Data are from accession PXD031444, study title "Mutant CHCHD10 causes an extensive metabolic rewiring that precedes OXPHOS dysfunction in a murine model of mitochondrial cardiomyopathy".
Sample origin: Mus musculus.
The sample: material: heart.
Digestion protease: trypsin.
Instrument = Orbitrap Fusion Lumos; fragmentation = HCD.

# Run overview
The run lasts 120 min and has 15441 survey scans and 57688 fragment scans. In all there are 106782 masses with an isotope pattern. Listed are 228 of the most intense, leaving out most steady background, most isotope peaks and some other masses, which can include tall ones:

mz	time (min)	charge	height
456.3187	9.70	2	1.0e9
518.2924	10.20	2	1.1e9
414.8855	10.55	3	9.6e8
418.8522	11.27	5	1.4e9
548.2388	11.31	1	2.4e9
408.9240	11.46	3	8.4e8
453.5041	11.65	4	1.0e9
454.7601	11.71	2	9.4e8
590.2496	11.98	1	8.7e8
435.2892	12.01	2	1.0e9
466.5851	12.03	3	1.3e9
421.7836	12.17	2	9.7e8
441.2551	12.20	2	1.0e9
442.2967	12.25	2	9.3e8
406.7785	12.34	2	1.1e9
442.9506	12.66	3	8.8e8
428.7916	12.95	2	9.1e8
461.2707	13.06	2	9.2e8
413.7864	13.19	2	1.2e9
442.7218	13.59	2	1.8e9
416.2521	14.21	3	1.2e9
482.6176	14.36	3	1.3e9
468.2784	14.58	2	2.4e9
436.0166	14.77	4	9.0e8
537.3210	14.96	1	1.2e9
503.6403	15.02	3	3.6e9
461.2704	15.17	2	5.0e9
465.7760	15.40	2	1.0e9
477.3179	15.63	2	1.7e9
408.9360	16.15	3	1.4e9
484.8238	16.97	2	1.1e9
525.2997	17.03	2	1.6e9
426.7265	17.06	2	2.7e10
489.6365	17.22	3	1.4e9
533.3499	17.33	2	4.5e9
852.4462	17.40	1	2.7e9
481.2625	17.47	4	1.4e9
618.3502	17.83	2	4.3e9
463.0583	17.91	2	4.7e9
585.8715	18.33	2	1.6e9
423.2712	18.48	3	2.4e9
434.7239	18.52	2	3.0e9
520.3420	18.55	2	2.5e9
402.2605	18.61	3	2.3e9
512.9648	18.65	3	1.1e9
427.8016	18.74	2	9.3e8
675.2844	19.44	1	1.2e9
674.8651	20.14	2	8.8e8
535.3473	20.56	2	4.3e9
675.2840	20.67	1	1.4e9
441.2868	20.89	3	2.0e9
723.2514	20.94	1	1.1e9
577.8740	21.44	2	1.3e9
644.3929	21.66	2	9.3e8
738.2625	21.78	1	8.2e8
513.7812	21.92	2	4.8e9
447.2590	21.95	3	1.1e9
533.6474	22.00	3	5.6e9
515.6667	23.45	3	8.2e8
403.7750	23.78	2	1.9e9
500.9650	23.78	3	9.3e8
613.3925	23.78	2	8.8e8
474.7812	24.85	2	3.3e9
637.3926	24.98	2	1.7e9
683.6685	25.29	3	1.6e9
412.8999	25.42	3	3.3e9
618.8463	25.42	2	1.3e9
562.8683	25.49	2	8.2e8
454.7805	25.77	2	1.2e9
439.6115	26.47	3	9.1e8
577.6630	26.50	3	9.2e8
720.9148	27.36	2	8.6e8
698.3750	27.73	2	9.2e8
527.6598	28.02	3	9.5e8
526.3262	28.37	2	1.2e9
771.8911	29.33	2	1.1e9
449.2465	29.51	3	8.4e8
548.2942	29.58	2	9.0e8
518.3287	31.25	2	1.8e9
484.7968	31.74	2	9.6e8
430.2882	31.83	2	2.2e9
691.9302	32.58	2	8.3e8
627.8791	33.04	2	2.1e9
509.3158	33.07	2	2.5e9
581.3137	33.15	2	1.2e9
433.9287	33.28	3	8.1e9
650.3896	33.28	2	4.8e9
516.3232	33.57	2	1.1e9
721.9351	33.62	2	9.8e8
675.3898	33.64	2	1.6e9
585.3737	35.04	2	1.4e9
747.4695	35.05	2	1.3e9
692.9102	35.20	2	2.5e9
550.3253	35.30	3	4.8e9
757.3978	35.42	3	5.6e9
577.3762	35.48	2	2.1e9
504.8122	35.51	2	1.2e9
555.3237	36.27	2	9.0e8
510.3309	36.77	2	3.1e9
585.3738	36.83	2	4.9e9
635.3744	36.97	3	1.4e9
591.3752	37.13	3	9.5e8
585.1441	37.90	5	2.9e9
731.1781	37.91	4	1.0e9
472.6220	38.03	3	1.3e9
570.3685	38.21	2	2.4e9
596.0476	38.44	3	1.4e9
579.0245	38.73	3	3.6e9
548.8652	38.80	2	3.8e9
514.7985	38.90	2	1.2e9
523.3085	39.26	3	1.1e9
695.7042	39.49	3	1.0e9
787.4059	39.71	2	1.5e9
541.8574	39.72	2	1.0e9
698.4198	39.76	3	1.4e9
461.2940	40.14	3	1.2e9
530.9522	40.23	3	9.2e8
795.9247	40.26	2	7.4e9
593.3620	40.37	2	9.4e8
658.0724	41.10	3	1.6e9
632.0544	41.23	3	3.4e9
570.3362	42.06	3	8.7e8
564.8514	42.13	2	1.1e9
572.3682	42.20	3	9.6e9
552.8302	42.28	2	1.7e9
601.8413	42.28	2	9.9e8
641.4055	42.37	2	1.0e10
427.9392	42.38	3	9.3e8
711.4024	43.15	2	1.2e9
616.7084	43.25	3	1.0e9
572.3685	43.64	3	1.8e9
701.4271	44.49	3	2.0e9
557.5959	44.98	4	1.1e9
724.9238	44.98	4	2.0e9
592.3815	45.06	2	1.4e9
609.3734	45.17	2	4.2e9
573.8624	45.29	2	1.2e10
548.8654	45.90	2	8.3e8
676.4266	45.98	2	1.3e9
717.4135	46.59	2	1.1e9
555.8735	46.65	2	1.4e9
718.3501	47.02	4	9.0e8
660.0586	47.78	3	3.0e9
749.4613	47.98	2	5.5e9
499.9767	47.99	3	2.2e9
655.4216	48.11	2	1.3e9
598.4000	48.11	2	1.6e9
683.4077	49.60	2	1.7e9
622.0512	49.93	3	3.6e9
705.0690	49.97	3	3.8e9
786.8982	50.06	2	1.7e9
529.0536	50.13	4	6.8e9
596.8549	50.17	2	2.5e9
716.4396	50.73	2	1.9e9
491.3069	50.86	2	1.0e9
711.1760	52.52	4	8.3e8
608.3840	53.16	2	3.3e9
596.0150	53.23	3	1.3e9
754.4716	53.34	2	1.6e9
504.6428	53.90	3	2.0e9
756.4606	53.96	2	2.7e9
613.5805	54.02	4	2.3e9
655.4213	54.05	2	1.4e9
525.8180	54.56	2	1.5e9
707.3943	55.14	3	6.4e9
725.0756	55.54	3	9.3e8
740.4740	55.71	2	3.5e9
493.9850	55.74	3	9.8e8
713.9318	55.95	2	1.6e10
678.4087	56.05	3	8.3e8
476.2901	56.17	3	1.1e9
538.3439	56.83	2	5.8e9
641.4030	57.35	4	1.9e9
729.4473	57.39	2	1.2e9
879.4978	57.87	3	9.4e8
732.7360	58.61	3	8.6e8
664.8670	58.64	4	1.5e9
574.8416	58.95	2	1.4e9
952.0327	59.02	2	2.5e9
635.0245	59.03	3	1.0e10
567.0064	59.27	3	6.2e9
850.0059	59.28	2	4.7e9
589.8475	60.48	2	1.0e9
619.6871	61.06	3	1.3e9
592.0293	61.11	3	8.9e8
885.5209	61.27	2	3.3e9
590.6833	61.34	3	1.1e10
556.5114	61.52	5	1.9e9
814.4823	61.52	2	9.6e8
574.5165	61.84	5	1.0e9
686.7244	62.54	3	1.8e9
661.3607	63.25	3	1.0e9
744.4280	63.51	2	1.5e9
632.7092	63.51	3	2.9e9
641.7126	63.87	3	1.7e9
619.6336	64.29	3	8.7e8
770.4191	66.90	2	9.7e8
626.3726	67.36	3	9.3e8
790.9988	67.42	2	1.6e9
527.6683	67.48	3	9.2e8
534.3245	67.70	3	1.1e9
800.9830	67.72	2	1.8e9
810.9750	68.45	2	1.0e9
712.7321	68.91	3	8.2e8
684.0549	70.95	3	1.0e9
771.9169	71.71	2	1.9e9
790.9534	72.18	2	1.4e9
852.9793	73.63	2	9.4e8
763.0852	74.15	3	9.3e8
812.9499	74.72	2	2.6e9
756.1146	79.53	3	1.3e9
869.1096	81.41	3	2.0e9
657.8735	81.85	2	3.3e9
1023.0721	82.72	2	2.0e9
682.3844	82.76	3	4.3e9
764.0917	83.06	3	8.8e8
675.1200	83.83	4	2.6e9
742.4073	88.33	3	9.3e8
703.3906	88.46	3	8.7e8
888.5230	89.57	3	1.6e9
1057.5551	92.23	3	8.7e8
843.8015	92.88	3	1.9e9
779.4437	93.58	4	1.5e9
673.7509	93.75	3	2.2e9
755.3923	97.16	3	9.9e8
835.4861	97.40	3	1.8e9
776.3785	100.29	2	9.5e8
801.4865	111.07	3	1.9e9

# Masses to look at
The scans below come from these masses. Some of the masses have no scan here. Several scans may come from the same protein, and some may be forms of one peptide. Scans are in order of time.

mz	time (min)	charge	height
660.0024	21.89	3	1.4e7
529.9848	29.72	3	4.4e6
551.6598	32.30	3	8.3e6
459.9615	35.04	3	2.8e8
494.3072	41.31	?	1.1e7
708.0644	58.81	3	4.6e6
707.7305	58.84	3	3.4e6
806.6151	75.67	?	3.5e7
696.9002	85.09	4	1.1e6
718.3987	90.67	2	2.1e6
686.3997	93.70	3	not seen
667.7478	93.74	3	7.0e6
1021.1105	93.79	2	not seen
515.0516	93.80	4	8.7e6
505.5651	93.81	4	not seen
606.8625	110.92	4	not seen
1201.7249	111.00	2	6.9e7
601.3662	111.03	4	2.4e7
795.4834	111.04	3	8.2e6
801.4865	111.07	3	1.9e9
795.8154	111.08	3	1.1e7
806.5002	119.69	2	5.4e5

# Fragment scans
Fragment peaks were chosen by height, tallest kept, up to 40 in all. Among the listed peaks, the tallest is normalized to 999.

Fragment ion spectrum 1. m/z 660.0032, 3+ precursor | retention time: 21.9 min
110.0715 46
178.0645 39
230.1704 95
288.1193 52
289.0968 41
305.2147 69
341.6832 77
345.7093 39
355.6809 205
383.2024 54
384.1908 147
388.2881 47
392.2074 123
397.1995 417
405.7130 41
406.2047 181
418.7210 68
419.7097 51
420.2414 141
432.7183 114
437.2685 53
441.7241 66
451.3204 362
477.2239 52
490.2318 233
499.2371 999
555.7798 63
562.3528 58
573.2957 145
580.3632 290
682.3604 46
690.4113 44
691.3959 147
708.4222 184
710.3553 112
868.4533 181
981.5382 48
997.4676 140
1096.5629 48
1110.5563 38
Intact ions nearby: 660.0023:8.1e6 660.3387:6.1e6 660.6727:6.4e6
Peptide call: [TMTpro]-YDLDAC[Carbamidomethyl]DIQEK[TMTpro]
Reliability: 65%
Other candidates: something unlisted - 35%
Fragment matches:
451.32  y1
580.36  y2
708.42  y3
691.40  y3-17
305.21  cleaved tag
562.35  y2-18
1096.56  y6
690.41  y3-18
345.71  y3-18^2

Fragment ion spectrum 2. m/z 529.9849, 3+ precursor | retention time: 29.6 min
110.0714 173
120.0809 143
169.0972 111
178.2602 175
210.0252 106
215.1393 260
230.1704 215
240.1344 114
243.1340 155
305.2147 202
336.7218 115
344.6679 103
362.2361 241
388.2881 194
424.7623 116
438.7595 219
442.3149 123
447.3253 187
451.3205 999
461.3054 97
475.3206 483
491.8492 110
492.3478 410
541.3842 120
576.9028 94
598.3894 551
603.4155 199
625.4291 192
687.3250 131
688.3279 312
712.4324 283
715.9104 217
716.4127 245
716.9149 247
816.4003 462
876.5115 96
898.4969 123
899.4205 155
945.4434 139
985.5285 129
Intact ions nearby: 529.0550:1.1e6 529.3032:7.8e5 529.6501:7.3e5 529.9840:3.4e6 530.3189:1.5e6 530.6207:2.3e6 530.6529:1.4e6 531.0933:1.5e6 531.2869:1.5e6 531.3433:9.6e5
Peptide call: GLK[TMTpro]SGENFK[TMTpro]
Reliability: 99%
Fragment matches:
451.32  y1
598.39  y2
712.43  y3
438.76  b6^2
305.21  cleaved tag
603.42  b3
120.08  imm. F
985.53  y6
898.50  y5
336.72  b4-18^2
876.51  b6

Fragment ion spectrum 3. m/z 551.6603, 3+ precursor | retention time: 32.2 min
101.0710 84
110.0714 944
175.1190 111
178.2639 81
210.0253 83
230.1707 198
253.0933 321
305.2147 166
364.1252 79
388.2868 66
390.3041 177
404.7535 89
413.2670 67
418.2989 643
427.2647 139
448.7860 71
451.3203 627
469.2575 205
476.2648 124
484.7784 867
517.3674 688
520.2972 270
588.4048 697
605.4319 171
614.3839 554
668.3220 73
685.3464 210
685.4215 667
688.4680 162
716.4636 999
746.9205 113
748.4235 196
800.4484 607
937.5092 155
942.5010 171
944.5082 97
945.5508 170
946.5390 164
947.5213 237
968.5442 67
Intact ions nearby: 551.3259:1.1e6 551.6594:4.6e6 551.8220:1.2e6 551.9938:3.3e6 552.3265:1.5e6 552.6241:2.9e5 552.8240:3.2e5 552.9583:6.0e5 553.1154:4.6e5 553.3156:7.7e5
Peptide call: [TMTpro]-LVAQHDAYK[TMTpro]
Reliability: 99%
Fragment matches:
716.46  b4
110.07  imm. H
484.78  b6^2
588.40  b3
517.37  b2
685.42  y3
418.30  b1
451.32  y1
800.45  y4
614.38  y2
253.09  int(HD)
520.30  b7^2
469.26  y5^2
390.30  a1
305.21  cleaved tag
688.47  a4
937.51  y5
427.26  b5^2
476.26  b6-17^2
101.07  imm. Q
968.54  b6

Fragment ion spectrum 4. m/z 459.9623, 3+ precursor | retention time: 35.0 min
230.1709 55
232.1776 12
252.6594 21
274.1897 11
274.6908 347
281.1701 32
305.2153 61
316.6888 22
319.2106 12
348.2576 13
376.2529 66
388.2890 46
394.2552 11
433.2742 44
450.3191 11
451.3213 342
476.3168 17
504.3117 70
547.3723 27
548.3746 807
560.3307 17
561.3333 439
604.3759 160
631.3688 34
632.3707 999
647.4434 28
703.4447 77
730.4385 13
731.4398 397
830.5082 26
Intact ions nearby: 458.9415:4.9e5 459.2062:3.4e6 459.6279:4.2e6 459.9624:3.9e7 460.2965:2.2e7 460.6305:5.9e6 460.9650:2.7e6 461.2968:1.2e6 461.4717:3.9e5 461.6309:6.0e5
Peptide call: [TMTpro]-AGAGAVVPK[TMTpro]
Reliability: 99%
Fragment matches:
632.37  b5
548.37  y2
561.33  b4
731.44  b6
274.69  y2^2
451.32  y1
604.38  a5
703.44  a6
504.31  b3
376.25  b1
305.22  cleaved tag
433.27  b2
647.44  y3
830.51  b7
476.32  a3
348.26  a1

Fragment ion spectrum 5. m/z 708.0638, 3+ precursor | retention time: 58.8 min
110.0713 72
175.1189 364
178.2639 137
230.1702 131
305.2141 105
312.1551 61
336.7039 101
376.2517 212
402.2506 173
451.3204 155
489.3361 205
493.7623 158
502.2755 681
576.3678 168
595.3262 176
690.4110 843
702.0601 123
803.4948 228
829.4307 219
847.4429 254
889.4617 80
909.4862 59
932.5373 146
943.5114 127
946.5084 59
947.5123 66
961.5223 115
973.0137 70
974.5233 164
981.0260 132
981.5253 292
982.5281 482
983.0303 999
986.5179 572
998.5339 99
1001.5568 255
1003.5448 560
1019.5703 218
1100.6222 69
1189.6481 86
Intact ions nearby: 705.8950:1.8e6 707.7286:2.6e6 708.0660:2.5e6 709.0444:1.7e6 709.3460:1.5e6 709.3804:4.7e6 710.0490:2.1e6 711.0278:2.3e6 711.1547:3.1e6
Peptide call: [TMTpro]-ALSNLESVPGGYNALRR via the M+1 peak
Reliability: 99%
Fragment matches:
690.41  b4
502.28  y9^2
986.52  y9-17
1003.54  y9
175.12  y1
1001.56  b7-18
803.49  b5
1019.57  b7
376.25  b1
489.34  b2
595.33  y11^2
576.37  b3
493.76  y9-17^2
932.54  b6
702.06  p-17^3
305.21  cleaved tag
1189.65  y11
889.46  y8-17
1100.62  b8-18

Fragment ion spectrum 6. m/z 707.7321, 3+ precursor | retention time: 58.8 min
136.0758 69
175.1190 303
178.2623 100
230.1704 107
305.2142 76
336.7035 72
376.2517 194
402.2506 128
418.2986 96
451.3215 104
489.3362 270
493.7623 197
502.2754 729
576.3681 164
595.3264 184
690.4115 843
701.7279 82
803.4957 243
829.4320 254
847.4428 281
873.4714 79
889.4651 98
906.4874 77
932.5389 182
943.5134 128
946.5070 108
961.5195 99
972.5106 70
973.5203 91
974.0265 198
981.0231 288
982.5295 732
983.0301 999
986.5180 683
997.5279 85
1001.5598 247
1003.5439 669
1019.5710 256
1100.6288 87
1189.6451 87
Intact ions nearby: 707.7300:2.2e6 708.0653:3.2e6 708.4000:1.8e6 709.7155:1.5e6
Peptide call: [TMTpro]-ALSNLESVPGGYNALRR
Reliability: 99%
Fragment matches:
690.41  b4
502.28  y9^2
986.52  y9-17
1003.54  y9
175.12  y1
489.34  b2
1019.57  b7
1001.56  b7-18
803.50  b5
493.76  y9-17^2
376.25  b1
595.33  y11^2
932.54  b6
576.37  b3
889.47  y8-17
1100.63  b8-18
1189.65  y11
701.73  p-18^3
873.47  y16^2
906.49  y8
305.21  cleaved tag
136.08  imm. Y

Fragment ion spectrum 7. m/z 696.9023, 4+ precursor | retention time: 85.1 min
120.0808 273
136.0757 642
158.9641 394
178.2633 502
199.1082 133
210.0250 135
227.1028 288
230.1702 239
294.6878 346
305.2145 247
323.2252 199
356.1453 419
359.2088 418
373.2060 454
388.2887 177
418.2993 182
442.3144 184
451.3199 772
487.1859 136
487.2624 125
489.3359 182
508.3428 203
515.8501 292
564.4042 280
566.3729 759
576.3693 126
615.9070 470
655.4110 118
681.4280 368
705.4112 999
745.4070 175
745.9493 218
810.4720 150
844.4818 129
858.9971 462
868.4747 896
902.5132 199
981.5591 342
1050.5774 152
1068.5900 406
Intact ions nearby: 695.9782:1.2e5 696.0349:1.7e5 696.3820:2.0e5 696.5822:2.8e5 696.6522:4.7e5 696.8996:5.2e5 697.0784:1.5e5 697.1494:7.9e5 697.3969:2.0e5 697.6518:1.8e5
Peptide call: [TMTpro]-LASEYLSPEEMVTFK[TMTpro]K[TMTpro]
Reliability: 90%
Fragment matches:
705.41  b4
868.47  b5
451.32  y1
566.37  y4^2
136.08  imm. Y
615.91  y5^2
859.00  y9^2
356.15  int(PEE)
1068.59  b7
681.43  y6^2
981.56  b6
515.85  y3^2
227.10  int(PE)
120.08  imm. F
305.21  cleaved tag
745.95  y7^2
902.51  y10^2
442.31  y2^2
418.30  b1
489.34  b2
1050.58  b7-18
810.47  y8^2
487.19  int(PEEM)
199.11  int(PE-28)
576.37  b3

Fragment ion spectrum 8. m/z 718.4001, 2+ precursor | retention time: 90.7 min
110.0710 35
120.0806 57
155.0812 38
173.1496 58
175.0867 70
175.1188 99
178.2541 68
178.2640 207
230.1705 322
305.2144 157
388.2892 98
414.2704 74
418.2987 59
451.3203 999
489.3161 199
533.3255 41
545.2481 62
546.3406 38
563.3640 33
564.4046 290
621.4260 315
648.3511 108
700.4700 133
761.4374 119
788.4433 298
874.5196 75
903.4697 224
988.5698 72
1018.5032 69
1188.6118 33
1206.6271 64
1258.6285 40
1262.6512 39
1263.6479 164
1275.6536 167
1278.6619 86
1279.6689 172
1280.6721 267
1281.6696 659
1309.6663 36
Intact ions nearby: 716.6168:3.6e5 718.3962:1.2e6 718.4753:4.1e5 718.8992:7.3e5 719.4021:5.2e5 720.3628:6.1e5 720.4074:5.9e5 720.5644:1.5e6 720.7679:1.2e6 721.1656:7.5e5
Peptide call: [TMTpro]-LDDLINW[Oxidation]AR
Reliability: 75%
Other candidates: something unlisted - 25%
Fragment matches:
788.44  y6
903.47  y7
305.21  cleaved tag
761.44  b4
648.35  b3
175.12  y1
874.52  b5
988.57  b6
1018.50  y8
545.25  y4-17
418.30  b1
533.33  b2

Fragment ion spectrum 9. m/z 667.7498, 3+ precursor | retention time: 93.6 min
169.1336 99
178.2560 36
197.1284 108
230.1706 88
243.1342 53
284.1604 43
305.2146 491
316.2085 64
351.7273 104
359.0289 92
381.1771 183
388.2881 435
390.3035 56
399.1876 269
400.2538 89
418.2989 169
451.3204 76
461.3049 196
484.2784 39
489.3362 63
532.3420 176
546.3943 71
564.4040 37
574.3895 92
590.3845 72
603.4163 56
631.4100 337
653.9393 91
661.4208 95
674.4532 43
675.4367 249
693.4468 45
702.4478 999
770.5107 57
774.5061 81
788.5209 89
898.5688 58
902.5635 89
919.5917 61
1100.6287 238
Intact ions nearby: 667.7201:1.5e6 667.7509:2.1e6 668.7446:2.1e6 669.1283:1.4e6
Peptide call: [TMTpro]-LNVAPVSDIIE[Dehydrated]IK[TMTpro]
Reliability: 75%
Other candidates: something unlisted - 25%
Fragment matches:
702.45  b4
305.21  cleaved tag
631.41  b3
399.19  int(PVSD)
675.44  y3
1100.63  b8
532.34  b2
418.30  b1
197.13  int(PV)
169.13  int(PV-28)
788.52  y4
451.32  y1
546.39  y2-18
898.57  b6
770.51  y4-18
603.42  a3
390.30  a1
284.16  int(PVS)
674.45  a4
564.40  y2

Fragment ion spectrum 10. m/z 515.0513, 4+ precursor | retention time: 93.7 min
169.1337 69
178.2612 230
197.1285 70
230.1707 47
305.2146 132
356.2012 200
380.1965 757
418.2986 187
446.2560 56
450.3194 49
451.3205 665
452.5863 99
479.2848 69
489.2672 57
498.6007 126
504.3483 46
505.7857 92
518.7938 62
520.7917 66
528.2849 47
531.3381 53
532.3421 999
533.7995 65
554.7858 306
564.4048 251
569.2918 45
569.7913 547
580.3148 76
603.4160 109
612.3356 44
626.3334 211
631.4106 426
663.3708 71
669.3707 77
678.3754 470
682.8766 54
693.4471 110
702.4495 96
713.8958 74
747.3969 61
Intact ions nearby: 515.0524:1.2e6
Peptide call: [TMTpro]-LNVAPVSDIIEIK[TMTpro] plus a calcium ion in place of two protons (+37.947 Da), site not determined
Reliability: 90%
Fragment matches:
532.34  b2
451.32  y1
678.38  y9^2
631.41  b3
564.40  y2
418.30  b1
305.21  cleaved tag
693.45  y3
603.42  a3
702.45  b4
669.37  y9-18^2
580.31  y7^2
713.90  y10^2
197.13  int(PV)
169.13  int(PV-28)
528.28  y6-17^2
504.35  a2

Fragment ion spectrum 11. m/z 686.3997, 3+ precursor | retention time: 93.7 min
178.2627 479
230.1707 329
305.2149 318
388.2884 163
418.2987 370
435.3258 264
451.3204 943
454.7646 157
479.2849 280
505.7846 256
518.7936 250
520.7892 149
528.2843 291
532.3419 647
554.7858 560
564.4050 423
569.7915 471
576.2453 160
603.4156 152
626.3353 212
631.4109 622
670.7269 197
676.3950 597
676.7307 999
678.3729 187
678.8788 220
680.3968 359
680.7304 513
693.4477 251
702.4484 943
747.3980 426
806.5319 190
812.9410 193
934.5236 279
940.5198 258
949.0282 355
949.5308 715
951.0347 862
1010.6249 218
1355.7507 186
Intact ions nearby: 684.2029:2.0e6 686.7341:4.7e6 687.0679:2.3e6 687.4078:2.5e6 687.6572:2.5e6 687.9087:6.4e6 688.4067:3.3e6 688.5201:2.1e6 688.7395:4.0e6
The same neutral mass as scan 10, at another charge and at about the same time. Shared peaks include scan 10's b1, b2, b3, b4, y1, y2, y3 and y9^2.
Peptide call: [TMTpro]-LNVAPVSDIIEIK[TMTpro] with a calcium ion in place of two protons (+37.947 Da); the site is not settled
Reliability: 90%
Fragment matches:
451.32  y1
702.45  b4
532.34  b2
631.41  b3
680.73  p-17^3
564.41  y2
418.30  b1
680.40  p-18^3
305.21  cleaved tag
528.28  y6-17^2
693.45  y3
678.88  y9^2 13C
806.53  y4
678.37  y9^2
1355.75  y9
603.42  a3

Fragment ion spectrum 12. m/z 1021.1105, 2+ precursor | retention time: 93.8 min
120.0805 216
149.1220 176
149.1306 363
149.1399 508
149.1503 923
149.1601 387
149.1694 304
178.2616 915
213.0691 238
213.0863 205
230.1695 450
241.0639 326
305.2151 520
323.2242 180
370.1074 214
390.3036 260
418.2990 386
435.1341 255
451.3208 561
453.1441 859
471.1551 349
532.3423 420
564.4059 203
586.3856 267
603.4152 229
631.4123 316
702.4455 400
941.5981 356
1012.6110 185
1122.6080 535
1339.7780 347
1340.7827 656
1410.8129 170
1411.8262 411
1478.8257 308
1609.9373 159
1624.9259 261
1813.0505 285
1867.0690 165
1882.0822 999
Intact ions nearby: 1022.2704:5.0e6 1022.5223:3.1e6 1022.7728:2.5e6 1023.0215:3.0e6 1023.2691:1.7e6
Against scan 10, this peptide measures about 15.97 Da lighter. Shared peaks include scan 10's b1, b2, b3, b4, y1 and y2.
Peptide call: [TMTpro]-LNVAPVSDIIEIK[TMTpro] and a sodium ion in place of a proton (+21.982 Da), position not fixed by the fragments
Reliability: 90%
Fragment matches:
451.32  y1
1122.61  b8
305.22  cleaved tag
532.34  b2
702.45  b4
418.30  b1
1339.78  y9
631.41  b3
390.30  a1
603.42  a3
564.41  y2
1012.61  p-17^2
1410.81  y10

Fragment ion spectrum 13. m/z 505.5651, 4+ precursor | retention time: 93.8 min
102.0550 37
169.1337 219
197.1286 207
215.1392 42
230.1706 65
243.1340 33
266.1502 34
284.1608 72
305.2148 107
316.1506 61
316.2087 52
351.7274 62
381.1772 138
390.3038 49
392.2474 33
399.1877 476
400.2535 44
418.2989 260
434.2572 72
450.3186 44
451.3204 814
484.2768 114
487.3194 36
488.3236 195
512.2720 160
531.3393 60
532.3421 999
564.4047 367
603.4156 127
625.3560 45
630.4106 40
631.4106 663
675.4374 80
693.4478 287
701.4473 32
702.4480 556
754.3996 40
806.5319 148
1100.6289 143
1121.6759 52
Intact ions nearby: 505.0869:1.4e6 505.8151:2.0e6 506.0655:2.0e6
Compared with scan 12, the neutral mass is about 21.98 Da lighter. Recurring here: that scan's b1, b2, b3, b4, y1 and y2. Shifted by that mass: scan 12's b8 to 1100.63.
Peptide call: [TMTpro]-LNVAPVSDIIEIK[TMTpro]
Reliability: 99%
Fragment matches:
532.34  b2
451.32  y1
631.41  b3
702.45  b4
399.19  int(PVSD)
564.40  y2
693.45  y3
418.30  b1
169.13  int(PV-28)
197.13  int(PV)
512.27  int(PVSDI)
806.53  y4
1100.63  b8
603.42  a3
305.21  cleaved tag
675.44  y3-18
284.16  int(PVS)
316.15  int(SDI)
1121.68  y7
390.30  a1
625.36  int(PVSDII)
215.14  int(IE-28)
102.06  imm. E
266.15  int(PVS-18)
243.13  int(IE)

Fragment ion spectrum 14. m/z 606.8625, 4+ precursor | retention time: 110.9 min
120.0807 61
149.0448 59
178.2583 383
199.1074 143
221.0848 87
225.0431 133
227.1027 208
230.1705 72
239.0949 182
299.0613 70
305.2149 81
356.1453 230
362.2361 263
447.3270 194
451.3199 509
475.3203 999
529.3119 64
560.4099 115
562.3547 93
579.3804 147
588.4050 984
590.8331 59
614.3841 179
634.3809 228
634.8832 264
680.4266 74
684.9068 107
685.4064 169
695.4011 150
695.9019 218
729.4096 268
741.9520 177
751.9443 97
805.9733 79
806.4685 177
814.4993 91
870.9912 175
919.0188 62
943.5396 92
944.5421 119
Peptide call: [TMTpro]-GLLPEELTPLILETQK[TMTpro] with a sodium ion in place of a proton (+21.982 Da); the site is not settled
Reliability: 90%
Fragment matches:
475.32  b2
588.41  b3
451.32  y1
634.88  y8^2 13C
362.24  b1
356.15  int(PEE)
634.38  y8^2
227.10  int(PE)
447.33  a2
685.41  y9^2 13C
579.38  y2
199.11  int(TP)
944.54  y5
560.41  a3
684.91  y9^2
562.35  y2-17
943.54  b6
814.50  b5
305.21  cleaved tag
805.97  y11^2
680.43  y3
529.31  y6^2
919.02  y13^2

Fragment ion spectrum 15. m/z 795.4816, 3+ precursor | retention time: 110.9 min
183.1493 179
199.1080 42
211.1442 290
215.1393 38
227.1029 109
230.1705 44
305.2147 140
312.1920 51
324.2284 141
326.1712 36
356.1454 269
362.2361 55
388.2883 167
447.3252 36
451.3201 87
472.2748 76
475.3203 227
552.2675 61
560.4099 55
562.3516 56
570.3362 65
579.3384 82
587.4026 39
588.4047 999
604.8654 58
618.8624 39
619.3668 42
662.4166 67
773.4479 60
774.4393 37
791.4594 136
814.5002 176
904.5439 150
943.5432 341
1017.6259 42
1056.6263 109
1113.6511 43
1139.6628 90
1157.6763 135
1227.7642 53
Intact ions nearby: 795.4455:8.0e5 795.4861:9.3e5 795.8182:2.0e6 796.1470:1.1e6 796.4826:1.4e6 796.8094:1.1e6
Relative to scan 14, the neutral mass is about 40.00 Da lighter. The peaks in common include that scan's b1, b2, b3, b5, b6 and y1. Shifted by that mass: scan 14's y5 to 904.54.
Peptide call: [TMTpro]-GLLPEELTPLILET[Dehydrated]QK[TMTpro]
Reliability: 85%
Other candidates: something unlisted - 15%
Fragment matches:
588.40  b3
943.54  b6
211.14  int(LP)
356.15  int(PEE)
475.32  b2
183.15  int(LP-28)
814.50  b5
904.54  y5
324.23  int(LLP)
305.21  cleaved tag
791.46  y4
1157.68  b8
227.10  int(PE)
1056.63  b7
1139.66  b8-18
451.32  y1
662.42  y3
773.45  y4-18
562.35  y2-17
560.41  a3
362.24  b1
1227.76  y8
312.19  int(LTP)
199.11  int(TP)
1017.63  y6
215.14  int(LT)
774.44  y4-17
447.33  a2
326.17  int(LET[Dehydrated])

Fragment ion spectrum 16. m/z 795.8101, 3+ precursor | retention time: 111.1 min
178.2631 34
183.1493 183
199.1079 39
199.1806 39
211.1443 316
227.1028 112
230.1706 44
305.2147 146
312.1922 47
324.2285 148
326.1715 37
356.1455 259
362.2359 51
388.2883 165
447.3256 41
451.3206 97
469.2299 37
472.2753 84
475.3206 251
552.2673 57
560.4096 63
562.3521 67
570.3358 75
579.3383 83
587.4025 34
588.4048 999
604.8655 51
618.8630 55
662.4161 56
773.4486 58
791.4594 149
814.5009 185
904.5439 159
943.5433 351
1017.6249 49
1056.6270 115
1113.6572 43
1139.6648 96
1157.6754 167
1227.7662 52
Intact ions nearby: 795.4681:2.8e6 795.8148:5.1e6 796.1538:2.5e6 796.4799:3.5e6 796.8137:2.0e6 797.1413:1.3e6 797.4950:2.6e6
Peptide call: unidentified

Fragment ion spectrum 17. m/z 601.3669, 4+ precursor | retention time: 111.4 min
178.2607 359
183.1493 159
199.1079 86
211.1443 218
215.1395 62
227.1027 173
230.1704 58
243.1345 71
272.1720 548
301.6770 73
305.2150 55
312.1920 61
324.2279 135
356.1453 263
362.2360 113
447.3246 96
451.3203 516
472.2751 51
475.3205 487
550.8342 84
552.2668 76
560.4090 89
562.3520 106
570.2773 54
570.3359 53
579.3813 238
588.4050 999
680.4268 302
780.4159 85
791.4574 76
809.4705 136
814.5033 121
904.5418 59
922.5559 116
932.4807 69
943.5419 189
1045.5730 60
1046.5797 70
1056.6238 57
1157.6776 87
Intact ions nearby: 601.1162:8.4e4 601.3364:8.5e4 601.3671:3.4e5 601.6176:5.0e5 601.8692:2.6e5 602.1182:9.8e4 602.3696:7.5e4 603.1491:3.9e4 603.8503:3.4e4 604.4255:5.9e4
Against scan 15, the neutral mass is about 18.02 Da heavier. Shared peaks include that scan's b1, b2, b3, b5, b6, b7, b8 and y1. Moved by the same mass: that scan's y3 to 680.43, y4 to 809.47, y5 to 922.56.
Peptide call: [TMTpro]-GLLPEELTPLILETQK[TMTpro]
Reliability: 99%
Fragment matches:
588.41  b3
451.32  y1
475.32  b2
680.43  y3
356.15  int(PEE)
579.38  y2
211.14  int(LP)
943.54  b6
227.10  int(PE)
183.15  int(LP-28)
809.47  y4
324.23  int(LLP)
814.50  b5
922.56  y5
362.24  b1
562.35  y2-17
447.32  a2
560.41  a3
1157.68  b8
199.11  int(TP)
791.46  y4-18
243.13  int(EL)
215.14  int(LT)
312.19  int(LTP)
904.54  y5-18
1056.62  b7
305.22  cleaved tag
570.28  int(PEELT)

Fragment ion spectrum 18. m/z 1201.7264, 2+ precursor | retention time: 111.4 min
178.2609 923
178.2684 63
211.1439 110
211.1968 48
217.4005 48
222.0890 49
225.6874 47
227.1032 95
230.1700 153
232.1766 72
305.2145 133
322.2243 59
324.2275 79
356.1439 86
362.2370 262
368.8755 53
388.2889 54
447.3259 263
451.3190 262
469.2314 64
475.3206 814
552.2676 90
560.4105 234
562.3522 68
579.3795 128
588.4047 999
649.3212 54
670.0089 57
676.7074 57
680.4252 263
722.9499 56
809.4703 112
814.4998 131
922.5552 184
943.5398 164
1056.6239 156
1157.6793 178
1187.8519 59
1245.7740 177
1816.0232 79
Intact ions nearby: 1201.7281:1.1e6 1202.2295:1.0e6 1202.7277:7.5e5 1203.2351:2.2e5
The same neutral mass as scan 17, in a different charge state and at about the same time. Shared peaks include that scan's b6, b7, b8, y1, y2, y3, y4 and y5.
Peptide call: [TMTpro]-GLLPEELTPLILETQK[TMTpro]
Reliability: 99%
Fragment matches:
588.40  b3
475.32  b2
447.33  a2
680.43  y3
362.24  b1
451.32  y1
560.41  a3
922.56  y5
1157.68  b8
1245.77  y8
943.54  b6
1056.62  b7
305.21  cleaved tag
814.50  b5
579.38  y2
809.47  y4
211.14  int(LP)
227.10  int(PE)
356.14  int(PEE)
324.23  int(LLP)
562.35  y2-17
469.23  int(LPEE)

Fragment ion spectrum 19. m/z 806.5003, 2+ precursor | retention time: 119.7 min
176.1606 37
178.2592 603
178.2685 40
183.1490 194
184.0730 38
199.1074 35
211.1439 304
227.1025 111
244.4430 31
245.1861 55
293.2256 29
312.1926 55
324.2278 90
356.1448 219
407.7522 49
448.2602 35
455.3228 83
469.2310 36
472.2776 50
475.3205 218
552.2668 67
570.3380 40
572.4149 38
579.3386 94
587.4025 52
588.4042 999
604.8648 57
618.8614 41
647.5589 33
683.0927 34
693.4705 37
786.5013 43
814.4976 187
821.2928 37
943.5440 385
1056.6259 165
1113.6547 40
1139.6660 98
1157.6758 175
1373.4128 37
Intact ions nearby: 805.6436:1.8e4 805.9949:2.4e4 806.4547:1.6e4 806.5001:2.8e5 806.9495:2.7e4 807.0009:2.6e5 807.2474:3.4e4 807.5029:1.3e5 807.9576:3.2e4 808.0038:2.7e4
Compared with scan 18, this peptide measures about 790.45 Da lighter. The peaks in common include that scan's b2, b3, b5, b6, b7 and b8. Shifted by that mass: that scan's y8 to 455.32 (y4 here).
Peptide call: [TMTpro]-GLLPEELTPLIL
Reliability: 99%
Fragment matches:
588.40  b3
943.54  b6
211.14  int(LP)
356.14  int(PEE)
475.32  b2
183.15  int(LP-28)
814.50  b5
1157.68  b8
1056.63  b7
227.10  int(PE)
1139.67  b8-18
324.23  int(LLP)
455.32  y4
312.19  int(LTP)
245.19  y2
786.50  a5
469.23  int(LPEE)
199.11  int(TP)

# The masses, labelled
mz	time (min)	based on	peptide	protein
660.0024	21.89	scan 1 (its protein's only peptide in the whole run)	[TMTpro]-YDLDAC[Carbamidomethyl]DIQEK[TMTpro] (uncertain)	Gak, if the peptide is right (rests on one peptide)
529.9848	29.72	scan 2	GLK[TMTpro]SGENFK[TMTpro]	Etfa
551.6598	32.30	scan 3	[TMTpro]-LVAQHDAYK[TMTpro]	Etfa
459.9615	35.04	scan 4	[TMTpro]-AGAGAVVPK[TMTpro]	Ndufs7
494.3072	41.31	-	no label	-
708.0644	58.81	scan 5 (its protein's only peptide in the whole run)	[TMTpro]-ALSNLESVPGGYNALRR via the M+1 peak	Ubqln4 (rests on one peptide)
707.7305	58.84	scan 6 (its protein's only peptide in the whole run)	[TMTpro]-ALSNLESVPGGYNALRR	Ubqln4 (rests on one peptide)
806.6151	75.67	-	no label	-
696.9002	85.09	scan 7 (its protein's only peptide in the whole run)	[TMTpro]-LASEYLSPEEMVTFK[TMTpro]K[TMTpro]	Sart1 (rests on one peptide)
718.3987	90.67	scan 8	[TMTpro]-LDDLINW[Oxidation]AR (uncertain)	Ndufs7, if the peptide is right
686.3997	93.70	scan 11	[TMTpro]-LNVAPVSDIIEIK[TMTpro] + a calcium ion in place of two protons (+37.947 Da) (site open)	Etfa
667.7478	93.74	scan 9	[TMTpro]-LNVAPVSDIIE[Dehydrated]IK[TMTpro] (uncertain)	Etfa, if the peptide is right
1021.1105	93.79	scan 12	[TMTpro]-LNVAPVSDIIEIK[TMTpro], carrying a sodium ion in place of a proton (+21.982 Da) at an undetermined site	Etfa
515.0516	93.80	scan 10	[TMTpro]-LNVAPVSDIIEIK[TMTpro] with a calcium ion in place of two protons (+37.947 Da); the site is not settled	Etfa
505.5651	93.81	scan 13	[TMTpro]-LNVAPVSDIIEIK[TMTpro]	Etfa
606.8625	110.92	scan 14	[TMTpro]-GLLPEELTPLILETQK[TMTpro] with a sodium ion in place of a proton (+21.982 Da); the site is not settled	Etfa
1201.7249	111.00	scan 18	[TMTpro]-GLLPEELTPLILETQK[TMTpro]	Etfa
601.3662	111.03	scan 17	[TMTpro]-GLLPEELTPLILETQK[TMTpro]	Etfa
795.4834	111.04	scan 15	[TMTpro]-GLLPEELTPLILET[Dehydrated]QK[TMTpro]	Etfa
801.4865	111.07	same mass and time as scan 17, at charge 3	[TMTpro]-GLLPEELTPLILETQK[TMTpro]	Etfa
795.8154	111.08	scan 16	no label	-
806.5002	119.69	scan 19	[TMTpro]-GLLPEELTPLIL	Etfa

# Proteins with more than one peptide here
- Scans 2, 3, 10, 11, 12, 13, 14, 15, 17, 18 and 19: 5 peptides of Electron transfer flavoprotein subunit alpha, mitochondrial (Etfa, Q99LC5). These scans cover residues 77-101, 127-139 and 224-232 of its 333 residues. Scan 9 may belong here too.